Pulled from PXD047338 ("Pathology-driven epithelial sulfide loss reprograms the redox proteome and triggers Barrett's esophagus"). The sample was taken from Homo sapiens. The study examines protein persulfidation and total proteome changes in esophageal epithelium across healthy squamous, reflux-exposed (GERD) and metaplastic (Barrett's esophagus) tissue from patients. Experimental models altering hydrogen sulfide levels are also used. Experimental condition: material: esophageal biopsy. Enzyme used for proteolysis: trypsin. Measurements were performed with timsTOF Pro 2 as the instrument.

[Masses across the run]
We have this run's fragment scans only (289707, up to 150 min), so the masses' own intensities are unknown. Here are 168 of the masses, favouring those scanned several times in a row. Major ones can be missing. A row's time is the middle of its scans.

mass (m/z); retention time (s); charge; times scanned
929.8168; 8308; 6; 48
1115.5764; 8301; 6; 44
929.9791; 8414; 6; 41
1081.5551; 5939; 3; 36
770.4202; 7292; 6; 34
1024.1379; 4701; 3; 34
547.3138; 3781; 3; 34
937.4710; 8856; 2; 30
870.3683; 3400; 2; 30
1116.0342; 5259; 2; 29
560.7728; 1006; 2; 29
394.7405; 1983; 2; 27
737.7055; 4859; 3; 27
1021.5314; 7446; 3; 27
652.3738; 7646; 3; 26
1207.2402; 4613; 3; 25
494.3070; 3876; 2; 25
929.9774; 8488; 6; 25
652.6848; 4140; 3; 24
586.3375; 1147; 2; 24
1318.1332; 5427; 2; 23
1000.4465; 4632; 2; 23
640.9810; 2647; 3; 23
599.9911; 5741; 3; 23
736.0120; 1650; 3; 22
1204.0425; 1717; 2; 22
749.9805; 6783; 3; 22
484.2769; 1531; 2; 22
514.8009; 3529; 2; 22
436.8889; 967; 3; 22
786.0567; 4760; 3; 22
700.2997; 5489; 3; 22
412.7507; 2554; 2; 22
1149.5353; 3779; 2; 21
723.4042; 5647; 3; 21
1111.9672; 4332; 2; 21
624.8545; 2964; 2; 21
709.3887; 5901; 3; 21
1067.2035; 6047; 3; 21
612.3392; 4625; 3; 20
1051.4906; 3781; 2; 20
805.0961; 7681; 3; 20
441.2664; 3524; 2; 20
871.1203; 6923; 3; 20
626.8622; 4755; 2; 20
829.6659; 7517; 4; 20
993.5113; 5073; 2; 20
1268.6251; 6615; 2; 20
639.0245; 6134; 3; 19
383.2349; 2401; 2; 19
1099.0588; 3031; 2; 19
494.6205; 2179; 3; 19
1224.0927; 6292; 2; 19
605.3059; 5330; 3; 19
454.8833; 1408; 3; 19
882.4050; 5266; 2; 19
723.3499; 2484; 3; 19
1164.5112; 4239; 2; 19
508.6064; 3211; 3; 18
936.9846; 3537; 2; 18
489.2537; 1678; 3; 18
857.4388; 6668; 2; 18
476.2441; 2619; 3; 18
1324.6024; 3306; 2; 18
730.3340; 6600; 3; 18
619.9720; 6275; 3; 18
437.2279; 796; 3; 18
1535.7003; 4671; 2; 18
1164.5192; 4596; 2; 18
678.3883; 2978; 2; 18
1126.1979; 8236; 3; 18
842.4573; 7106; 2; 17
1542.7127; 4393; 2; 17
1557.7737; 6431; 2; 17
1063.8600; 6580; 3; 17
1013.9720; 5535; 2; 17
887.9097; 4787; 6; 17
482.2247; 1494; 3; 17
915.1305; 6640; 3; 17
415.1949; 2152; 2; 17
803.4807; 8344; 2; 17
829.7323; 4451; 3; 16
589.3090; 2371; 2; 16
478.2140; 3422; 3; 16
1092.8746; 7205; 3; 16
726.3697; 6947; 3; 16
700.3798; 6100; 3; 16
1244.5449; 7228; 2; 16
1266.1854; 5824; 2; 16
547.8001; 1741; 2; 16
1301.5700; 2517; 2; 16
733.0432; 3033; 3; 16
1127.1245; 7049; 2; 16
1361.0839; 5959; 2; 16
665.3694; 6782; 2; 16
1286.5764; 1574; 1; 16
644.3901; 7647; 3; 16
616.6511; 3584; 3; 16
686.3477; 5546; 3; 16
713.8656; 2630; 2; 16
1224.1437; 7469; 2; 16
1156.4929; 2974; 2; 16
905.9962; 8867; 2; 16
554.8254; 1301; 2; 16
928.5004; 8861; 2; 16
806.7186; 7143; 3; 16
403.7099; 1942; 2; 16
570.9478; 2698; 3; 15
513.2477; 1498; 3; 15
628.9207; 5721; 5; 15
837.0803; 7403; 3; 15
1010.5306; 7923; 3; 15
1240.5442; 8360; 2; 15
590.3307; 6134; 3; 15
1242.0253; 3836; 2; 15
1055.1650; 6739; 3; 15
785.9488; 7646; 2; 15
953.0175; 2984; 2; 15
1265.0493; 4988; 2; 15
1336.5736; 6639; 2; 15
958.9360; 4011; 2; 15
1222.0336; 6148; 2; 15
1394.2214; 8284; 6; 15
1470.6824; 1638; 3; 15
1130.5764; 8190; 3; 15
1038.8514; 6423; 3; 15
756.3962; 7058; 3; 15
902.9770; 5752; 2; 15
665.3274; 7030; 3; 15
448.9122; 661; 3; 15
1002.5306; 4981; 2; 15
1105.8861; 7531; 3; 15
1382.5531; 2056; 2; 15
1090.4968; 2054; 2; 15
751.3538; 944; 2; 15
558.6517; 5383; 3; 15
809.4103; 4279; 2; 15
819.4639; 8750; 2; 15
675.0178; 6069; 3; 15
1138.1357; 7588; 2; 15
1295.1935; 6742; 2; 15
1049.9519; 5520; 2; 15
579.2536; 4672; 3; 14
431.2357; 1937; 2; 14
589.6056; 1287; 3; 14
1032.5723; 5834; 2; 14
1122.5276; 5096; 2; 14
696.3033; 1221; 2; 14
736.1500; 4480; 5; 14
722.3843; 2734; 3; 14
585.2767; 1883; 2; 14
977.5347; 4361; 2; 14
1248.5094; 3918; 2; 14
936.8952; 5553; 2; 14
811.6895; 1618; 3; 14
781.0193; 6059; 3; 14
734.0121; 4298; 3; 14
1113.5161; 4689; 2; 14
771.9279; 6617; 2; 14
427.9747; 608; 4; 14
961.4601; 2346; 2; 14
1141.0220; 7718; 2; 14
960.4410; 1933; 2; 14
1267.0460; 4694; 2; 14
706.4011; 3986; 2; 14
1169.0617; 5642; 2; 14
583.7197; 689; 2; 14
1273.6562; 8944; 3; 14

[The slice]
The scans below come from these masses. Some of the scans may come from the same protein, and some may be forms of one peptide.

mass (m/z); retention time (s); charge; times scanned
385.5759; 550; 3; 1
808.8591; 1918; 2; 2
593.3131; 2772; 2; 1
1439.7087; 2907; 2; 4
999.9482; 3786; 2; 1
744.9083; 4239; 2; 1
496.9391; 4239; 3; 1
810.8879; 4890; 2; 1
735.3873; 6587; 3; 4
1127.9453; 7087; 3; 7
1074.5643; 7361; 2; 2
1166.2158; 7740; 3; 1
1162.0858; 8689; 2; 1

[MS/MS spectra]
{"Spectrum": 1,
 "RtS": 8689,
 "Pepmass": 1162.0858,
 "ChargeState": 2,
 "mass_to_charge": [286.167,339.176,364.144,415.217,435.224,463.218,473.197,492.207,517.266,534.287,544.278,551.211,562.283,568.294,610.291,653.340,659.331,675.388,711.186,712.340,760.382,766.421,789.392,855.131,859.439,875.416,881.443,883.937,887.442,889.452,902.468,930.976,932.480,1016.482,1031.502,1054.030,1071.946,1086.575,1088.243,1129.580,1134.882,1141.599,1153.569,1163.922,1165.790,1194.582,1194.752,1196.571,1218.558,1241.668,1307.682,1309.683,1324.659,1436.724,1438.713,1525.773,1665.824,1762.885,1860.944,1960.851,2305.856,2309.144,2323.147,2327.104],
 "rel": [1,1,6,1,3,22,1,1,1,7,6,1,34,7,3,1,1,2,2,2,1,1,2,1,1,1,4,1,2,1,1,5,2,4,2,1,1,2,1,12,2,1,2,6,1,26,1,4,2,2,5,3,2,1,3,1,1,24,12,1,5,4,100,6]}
Likeliest peptide: SEFVVPDLELPSWLTTGNYR (90%)
Source protein: Ganglioside GM2 activator (GM2A, P17900)
Matched peaks: 610.291 (y5), 1194.582 (y10), 1307.682 (y11), 1436.724 (y12), 881.443 (y15^2+), 1860.944 (y16), 930.976 (y16^2+), 1054.030 (y18^2+), 364.144 (b3), 463.218 (b4), 562.283 (b5), 659.331 (b6), 887.442 (b8), 1016.482 (b9), 1129.580 (b10), 544.278 (b5-H2O), 435.224 (a4), 534.287 (a5), 1153.569 (precursor-NH3^2+), 2323.147 (precursor), 568.294 (internal PDLEL)

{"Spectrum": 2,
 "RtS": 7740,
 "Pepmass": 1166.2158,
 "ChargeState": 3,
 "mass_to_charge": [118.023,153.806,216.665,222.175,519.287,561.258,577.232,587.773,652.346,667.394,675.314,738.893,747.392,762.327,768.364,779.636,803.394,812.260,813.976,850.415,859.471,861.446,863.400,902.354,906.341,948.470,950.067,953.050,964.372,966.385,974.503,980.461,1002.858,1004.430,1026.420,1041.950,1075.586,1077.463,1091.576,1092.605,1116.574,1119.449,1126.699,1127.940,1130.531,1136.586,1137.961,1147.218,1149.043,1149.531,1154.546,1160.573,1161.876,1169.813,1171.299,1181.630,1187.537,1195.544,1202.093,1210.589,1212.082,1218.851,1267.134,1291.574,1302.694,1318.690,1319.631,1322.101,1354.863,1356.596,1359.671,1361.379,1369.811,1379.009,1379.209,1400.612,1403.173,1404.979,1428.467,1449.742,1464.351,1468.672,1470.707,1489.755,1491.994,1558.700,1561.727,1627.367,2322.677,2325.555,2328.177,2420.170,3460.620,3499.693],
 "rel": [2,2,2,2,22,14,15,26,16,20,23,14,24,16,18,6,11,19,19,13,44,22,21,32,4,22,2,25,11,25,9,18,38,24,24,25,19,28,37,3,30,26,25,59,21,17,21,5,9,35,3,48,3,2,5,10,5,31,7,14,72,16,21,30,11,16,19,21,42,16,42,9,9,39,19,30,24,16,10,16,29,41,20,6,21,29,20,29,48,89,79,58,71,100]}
Likeliest peptide: SFAAGIQALGGTNINDAM(ox)LM(ox)AVQLLDSSNQEER (60%)
Source protein: Inter-alpha-trypsin inhibitor heavy chain H4 (ITIH4, Q14624), if the peptide is right
Matched peaks: 561.258 (y4), 675.314 (y5), 762.327 (y6), 1077.463 (y9), 1212.082 (y21^2+), 1319.631 (y24^2+), 859.471 (b9), 2420.170 (b24), 1470.707 (y13-H2O), 1403.173 (y26-NH3^2+), 1160.573 (precursor-NH3^3+)

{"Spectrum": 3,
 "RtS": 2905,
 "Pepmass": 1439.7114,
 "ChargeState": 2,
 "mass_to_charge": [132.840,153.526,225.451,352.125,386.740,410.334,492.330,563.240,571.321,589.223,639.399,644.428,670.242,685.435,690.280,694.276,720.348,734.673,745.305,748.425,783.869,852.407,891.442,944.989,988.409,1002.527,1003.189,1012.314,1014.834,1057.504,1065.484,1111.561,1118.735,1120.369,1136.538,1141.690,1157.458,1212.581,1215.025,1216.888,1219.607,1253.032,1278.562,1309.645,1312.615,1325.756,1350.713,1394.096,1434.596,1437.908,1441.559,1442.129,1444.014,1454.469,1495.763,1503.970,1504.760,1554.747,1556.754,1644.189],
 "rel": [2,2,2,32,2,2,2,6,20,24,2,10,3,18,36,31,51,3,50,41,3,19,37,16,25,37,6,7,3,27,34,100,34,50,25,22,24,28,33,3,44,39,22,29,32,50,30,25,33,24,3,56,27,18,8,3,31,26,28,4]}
Likeliest peptide: not identified

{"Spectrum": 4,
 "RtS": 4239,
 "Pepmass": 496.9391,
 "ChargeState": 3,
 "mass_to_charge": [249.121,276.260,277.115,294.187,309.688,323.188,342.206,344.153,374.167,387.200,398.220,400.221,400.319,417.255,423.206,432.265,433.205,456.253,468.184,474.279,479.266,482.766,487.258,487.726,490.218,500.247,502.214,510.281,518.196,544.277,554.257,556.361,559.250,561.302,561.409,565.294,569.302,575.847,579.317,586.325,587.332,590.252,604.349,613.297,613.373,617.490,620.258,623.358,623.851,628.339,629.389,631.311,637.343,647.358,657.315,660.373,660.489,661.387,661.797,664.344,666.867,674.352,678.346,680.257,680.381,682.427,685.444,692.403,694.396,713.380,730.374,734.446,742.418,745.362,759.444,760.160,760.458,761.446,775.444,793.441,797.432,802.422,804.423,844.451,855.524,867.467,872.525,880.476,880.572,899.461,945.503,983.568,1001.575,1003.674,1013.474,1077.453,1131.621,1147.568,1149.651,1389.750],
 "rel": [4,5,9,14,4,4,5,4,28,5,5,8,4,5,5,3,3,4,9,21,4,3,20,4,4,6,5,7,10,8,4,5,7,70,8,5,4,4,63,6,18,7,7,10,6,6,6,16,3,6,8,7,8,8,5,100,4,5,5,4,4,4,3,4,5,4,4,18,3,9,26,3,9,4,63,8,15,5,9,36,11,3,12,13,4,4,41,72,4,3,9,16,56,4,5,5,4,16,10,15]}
Likeliest peptide: VGSPFELVVSGNKR (99%)
Source protein: CD109 antigen (CD109, Q6YHK3)
Matched peaks: 417.255 (y3), 474.279 (y4), 561.302 (y5), 660.373 (y6), 759.444 (y7), 872.525 (y8), 1001.575 (y9), 623.358 (y11^2+), 666.867 (y12^2+), 1389.750 (y13), 730.374 (b7), 544.277 (y5-NH3), 742.418 (y7-NH3), 983.568 (y9-H2O), 1131.621 (y10-NH3), 374.167 (internal PFE), 387.200 (internal SGNK), 586.325 (internal PFELV)

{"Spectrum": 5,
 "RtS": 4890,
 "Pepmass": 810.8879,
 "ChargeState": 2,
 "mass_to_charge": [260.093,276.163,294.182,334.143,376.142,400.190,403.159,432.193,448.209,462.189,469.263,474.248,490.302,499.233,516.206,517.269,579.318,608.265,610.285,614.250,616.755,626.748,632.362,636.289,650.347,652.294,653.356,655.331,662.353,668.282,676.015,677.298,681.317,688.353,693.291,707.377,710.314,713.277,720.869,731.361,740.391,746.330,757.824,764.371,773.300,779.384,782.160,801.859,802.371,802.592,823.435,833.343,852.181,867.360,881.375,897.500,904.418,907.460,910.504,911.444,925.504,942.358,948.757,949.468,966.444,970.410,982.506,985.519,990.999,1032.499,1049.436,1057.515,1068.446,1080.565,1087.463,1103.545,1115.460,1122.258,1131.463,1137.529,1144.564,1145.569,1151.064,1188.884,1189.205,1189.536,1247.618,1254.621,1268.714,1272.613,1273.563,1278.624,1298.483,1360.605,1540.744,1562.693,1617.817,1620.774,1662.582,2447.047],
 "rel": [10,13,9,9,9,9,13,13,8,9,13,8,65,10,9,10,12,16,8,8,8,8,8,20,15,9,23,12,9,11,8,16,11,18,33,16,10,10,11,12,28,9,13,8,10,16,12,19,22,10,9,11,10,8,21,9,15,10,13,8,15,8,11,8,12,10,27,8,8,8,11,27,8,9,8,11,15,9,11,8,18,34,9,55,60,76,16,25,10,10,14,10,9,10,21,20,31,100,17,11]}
Likeliest peptide: SGGFQSM(ox)GLSYPVFK (99%)
Source protein: ATP-dependent RNA helicase DDX54 (DDX54, Q8TDD1)
Matched peaks: 294.182 (y2), 490.302 (y4), 653.356 (y5), 740.391 (y6), 910.504 (y8), 1057.515 (y9), 1144.564 (y10), 1272.613 (y11), 881.375 (b9), 1131.463 (b11), 1080.565 (y10-CH4SO), 1254.621 (y11-H2O), 802.371 (precursor-NH3^2+)

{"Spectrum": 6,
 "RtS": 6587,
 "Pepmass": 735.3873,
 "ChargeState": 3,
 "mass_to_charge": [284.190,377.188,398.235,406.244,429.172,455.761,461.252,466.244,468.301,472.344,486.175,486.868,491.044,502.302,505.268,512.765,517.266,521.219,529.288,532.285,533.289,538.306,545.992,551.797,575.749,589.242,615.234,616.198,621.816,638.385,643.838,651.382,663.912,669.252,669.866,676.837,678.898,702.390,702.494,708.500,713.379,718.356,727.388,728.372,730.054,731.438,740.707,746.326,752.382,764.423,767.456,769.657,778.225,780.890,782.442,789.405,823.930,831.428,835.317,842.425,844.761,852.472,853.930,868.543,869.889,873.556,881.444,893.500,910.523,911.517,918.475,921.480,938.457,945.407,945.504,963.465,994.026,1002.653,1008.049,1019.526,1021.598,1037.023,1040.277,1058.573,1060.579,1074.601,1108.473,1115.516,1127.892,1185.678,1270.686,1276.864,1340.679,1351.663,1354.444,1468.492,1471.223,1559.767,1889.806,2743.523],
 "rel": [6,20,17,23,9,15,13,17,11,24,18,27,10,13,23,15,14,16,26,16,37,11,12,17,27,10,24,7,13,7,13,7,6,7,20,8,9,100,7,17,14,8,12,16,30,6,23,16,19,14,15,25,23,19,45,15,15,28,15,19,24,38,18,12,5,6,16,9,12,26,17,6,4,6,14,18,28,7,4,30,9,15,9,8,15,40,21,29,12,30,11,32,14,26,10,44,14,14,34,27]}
Likeliest peptide: ALLSHFLQFQTSEGIPIM(ox)R (80%) / ALLSHFLQFQTSEGIP(ox)IMR (15%)
Source protein: CD109 antigen (CD109, Q6YHK3)
Matched peaks (top candidate): 532.285 (y4), 702.390 (y6), 831.428 (y7), 918.475 (y8), 1019.526 (y9), 782.442 (b7), 910.523 (b8), 455.761 (b8^2+), 529.288 (b9^2+), 643.838 (b11^2+), 1559.767 (b14), 764.423 (b7-H2O), 893.500 (b8-NH3)

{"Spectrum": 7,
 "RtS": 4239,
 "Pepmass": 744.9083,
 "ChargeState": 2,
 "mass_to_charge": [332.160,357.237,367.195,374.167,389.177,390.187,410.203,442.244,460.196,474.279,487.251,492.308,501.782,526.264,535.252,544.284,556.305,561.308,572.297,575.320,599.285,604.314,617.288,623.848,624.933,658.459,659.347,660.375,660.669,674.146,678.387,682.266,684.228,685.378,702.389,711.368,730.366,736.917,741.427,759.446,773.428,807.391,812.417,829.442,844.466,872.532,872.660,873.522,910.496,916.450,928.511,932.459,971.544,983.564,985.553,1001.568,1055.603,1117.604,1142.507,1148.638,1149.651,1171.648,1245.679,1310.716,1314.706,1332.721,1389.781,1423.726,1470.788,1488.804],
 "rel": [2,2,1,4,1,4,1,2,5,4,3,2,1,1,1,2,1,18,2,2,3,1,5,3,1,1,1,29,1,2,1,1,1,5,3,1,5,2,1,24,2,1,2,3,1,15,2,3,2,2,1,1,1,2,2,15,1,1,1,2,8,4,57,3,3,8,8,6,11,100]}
Same neutral mass as scan 4, in a different charge state and at about the same time. Shared peaks include that scan's b7, y4, y5, y6, y7, y8 and y9.
Likeliest peptide: VGSPFELVVSGNKR (99%)
Source protein: CD109 antigen (CD109, Q6YHK3)
Matched peaks: 474.279 (y4), 561.308 (y5), 660.375 (y6), 759.446 (y7), 872.532 (y8), 1001.568 (y9), 1148.638 (y10), 1245.679 (y11), 1332.721 (y12), 617.288 (b6), 730.366 (b7), 829.442 (b8), 928.511 (b9), 1314.706 (b13), 544.284 (y5-NH3), 741.427 (y7-H2O), 983.564 (y9-H2O), 599.285 (b6-H2O), 910.496 (b9-H2O), 1488.804 (precursor), 332.160 (internal SPF), 374.167 (internal PFE), 389.177 (internal GSPF), 487.251 (internal PFEL)

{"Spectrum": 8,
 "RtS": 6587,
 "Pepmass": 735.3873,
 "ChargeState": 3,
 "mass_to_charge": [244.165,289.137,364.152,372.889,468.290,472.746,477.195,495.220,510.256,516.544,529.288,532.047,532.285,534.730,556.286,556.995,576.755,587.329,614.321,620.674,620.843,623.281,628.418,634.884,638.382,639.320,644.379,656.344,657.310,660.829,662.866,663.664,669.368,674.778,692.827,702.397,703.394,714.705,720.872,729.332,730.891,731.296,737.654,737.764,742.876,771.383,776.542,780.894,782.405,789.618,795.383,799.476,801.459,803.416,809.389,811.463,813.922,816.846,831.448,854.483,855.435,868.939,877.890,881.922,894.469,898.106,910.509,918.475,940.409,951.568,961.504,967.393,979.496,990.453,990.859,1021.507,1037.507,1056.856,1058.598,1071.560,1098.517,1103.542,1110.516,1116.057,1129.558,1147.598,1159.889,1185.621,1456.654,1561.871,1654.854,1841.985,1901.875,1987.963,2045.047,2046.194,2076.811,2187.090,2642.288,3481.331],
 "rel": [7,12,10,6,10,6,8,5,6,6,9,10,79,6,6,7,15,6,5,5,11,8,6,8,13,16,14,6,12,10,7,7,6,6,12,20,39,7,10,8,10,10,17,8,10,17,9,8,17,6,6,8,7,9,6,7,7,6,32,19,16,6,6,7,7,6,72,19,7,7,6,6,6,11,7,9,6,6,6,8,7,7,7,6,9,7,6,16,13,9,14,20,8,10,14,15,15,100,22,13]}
Likeliest peptide: ALLSHFLQFQTSEGIPIM(ox)R (70%) / ALLSHFLQFQTSEGIP(ox)IMR (20%)
Source protein: CD109 antigen (CD109, Q6YHK3)
Matched peaks (top candidate): 532.285 (y4), 702.397 (y6), 831.448 (y7), 918.475 (y8), 510.256 (y9^2+), 1147.598 (y10), 669.368 (b6), 910.509 (b8), 529.288 (b9^2+), 1185.621 (b10), 468.290 (y4-CH4SO), 1129.558 (y10-H2O), 639.320 (y11-NH3^2+), 742.876 (b13-H2O^2+), 771.383 (b14-H2O^2+), 1654.854 (b15-H2O)

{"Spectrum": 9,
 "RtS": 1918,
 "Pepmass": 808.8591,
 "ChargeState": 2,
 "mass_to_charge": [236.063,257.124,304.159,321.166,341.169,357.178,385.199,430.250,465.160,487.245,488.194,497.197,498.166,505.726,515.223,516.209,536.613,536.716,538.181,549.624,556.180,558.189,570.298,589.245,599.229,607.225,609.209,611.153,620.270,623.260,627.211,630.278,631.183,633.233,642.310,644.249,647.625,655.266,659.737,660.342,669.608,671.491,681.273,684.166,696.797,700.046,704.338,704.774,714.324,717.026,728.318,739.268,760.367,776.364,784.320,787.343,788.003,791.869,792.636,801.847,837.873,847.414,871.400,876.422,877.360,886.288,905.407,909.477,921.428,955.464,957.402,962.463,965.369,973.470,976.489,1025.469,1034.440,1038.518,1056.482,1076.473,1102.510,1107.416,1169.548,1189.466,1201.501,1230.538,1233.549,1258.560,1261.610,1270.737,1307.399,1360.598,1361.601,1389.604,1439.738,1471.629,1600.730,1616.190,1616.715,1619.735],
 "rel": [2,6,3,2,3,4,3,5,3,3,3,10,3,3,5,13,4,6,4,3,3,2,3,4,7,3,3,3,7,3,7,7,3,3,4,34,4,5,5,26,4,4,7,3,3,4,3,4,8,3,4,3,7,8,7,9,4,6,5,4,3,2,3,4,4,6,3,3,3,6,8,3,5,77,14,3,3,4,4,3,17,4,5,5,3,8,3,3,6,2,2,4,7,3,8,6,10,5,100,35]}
Likeliest peptide: GAQEEEPTDPQLM(ox)R (90%)
Source protein: Pre-B-cell leukemia transcription factor 1 (PBX1, P40424)
Matched peaks: 660.342 (y5), 876.422 (y7), 973.470 (y8), 487.245 (y8^2+), 1102.510 (y9), 1360.598 (y11), 257.124 (b3), 644.249 (b6), 909.477 (y8-CH4SO), 955.464 (y8-H2O), 1038.518 (y9-CH4SO), 1471.629 (y12-NH3), 497.197 (b5-H2O), 627.211 (b6-NH3), 1616.715 (precursor)

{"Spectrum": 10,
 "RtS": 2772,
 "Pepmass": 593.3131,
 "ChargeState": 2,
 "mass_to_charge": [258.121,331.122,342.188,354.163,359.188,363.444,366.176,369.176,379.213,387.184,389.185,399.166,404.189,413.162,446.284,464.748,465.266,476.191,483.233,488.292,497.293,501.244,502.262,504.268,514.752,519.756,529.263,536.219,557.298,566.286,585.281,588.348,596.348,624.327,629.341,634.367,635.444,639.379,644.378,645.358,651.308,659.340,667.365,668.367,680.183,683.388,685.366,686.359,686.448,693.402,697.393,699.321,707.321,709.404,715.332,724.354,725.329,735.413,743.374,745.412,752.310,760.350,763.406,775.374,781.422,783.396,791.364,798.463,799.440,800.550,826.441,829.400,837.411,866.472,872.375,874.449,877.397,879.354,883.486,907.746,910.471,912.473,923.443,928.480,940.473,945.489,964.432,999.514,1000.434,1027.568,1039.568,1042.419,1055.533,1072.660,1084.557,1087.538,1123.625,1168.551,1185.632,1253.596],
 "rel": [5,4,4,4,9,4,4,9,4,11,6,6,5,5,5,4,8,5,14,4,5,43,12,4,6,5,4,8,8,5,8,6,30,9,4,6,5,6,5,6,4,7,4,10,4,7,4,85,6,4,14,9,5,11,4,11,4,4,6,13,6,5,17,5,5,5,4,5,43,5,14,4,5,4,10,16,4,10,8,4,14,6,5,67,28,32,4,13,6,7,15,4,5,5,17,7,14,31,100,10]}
Likeliest peptide: unknown

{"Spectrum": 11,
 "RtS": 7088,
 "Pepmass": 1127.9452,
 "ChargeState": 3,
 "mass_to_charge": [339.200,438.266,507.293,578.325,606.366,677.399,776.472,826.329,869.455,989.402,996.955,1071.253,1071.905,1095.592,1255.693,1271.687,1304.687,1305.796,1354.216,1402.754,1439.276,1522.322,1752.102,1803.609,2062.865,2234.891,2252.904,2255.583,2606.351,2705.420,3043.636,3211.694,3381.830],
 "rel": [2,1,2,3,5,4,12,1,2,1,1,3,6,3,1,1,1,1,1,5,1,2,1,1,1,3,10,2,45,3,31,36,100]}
Likeliest peptide: VAPAPAAVVPPTGPGM(ox)APVPTGVFTDIPISNIRR (60%)
Source protein: Dihydrolipoyllysine-residue acetyltransferase component of pyruvate dehydrogenase complex, mitochondrial (DLAT, P10515), if the peptide is right
Matched peaks: 2606.351 (y25), 2705.420 (y26), 1402.754 (y27^2+), 3043.636 (y30), 1522.322 (y30^2+), 3211.694 (y32), 339.200 (b4), 507.293 (b6), 578.325 (b7), 677.399 (b8), 776.472 (b9), 3381.830 (precursor), 438.266 (internal PAAVV)

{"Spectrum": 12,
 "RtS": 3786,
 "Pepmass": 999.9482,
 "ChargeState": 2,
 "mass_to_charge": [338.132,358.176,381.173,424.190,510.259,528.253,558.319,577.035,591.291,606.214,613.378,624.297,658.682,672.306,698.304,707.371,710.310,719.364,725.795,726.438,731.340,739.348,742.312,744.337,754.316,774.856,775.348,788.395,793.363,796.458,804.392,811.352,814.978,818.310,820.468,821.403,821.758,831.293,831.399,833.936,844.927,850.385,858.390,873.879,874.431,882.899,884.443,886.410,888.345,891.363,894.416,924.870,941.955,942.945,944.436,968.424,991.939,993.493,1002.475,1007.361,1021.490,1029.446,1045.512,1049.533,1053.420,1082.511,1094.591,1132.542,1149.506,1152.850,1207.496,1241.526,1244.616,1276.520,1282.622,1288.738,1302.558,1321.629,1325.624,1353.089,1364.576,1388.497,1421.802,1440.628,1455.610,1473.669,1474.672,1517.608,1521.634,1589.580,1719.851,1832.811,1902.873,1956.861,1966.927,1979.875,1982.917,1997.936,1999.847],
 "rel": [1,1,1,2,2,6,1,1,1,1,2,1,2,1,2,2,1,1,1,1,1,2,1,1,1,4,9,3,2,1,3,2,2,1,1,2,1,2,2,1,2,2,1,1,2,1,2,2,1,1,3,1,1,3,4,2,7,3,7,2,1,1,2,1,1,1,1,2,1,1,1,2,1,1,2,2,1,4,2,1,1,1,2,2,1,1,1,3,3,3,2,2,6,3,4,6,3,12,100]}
Likeliest peptide: (pyro)-QEPIPSDAAQEM(ox)QELGEK (90%)
Source protein: FYVE and coiled-coil domain-containing protein 1 (FYCO1, Q9BQS8)
Matched peaks: 850.385 (y7), 1364.576 (y12), 774.856 (y14^2+), 831.399 (y15^2+), 944.436 (y17^2+), 338.132 (b3), 1149.506 (b11)

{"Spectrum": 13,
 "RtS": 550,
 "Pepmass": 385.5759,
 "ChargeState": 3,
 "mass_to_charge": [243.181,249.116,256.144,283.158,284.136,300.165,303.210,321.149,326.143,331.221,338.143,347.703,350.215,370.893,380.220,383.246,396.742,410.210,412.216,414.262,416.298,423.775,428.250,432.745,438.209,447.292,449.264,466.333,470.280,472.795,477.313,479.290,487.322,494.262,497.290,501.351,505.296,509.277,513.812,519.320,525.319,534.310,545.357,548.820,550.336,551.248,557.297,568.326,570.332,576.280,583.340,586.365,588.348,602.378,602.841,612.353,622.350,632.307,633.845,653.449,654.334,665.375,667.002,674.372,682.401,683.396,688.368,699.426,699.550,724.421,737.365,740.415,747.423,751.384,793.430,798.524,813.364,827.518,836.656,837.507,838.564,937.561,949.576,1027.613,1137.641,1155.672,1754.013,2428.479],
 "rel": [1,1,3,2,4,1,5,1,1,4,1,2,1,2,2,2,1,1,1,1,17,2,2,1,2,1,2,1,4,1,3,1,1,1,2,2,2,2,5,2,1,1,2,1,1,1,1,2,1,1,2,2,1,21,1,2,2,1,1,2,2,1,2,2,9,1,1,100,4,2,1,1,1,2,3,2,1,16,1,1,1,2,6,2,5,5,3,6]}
Likeliest peptide: KAQKPWLKR (99%)
Source protein: Protein kinase C and casein kinase substrate in neurons protein 3 (PACSIN3, Q9UKS6)
Matched peaks: 303.210 (y2), 416.298 (y3), 602.378 (y4), 699.426 (y5), 350.215 (y5^2+), 827.518 (y6), 414.262 (y6^2+), 513.812 (y8^2+), 682.401 (y5-NH3), 505.296 (y8-NH3^2+), 256.144 (internal PW-CO), 284.136 (internal PW)

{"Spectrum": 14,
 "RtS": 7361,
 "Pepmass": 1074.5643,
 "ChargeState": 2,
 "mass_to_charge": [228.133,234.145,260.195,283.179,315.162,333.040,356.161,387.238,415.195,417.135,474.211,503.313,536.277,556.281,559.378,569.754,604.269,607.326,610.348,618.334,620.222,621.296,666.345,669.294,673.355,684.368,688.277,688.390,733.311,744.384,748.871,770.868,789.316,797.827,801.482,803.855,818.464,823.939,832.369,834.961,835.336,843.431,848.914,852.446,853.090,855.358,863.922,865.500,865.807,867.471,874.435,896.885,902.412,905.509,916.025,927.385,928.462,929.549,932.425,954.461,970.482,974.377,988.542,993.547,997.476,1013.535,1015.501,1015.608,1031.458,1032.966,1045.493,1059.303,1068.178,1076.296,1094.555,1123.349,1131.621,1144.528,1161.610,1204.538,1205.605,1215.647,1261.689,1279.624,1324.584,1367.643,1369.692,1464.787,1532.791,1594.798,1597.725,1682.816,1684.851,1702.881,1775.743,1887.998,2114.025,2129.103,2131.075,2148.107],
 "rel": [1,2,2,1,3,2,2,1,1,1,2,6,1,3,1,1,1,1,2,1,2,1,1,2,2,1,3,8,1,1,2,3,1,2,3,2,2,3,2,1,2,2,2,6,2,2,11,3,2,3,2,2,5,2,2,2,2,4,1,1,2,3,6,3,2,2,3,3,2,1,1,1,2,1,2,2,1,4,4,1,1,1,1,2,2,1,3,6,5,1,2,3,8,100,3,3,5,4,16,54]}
Likeliest peptide: none found

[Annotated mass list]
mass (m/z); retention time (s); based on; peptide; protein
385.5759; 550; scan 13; KAQKPWLKR; PACSIN3
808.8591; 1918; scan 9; GAQEEEPTDPQLM(ox)R; PBX1
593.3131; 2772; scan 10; no label; -
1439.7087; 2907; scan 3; no label; -
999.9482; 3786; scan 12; (pyro)-QEPIPSDAAQEM(ox)QELGEK; FYCO1
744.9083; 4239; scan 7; VGSPFELVVSGNKR; CD109
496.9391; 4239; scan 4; VGSPFELVVSGNKR; CD109
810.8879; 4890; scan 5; SGGFQSM(ox)GLSYPVFK; DDX54
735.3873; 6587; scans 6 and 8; ALLSHFLQFQTSEGIPIM(ox)R (site uncertain); CD109
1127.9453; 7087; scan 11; VAPAPAAVVPPTGPGM(ox)APVPTGVFTDIPISNIRR (uncertain); DLAT, if the peptide is right
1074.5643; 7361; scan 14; no label; -
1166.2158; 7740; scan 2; SFAAGIQALGGTNINDAM(ox)LM(ox)AVQLLDSSNQEER (uncertain); ITIH4, if the peptide is right
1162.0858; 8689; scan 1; SEFVVPDLELPSWLTTGNYR; GM2A

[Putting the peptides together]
- Scans 4, 6, 7 and 8: 2 peptides of CD109 antigen (CD109, Q6YHK3). These scans cover residues 479-492 and 1148-1166 of its 1445 residues.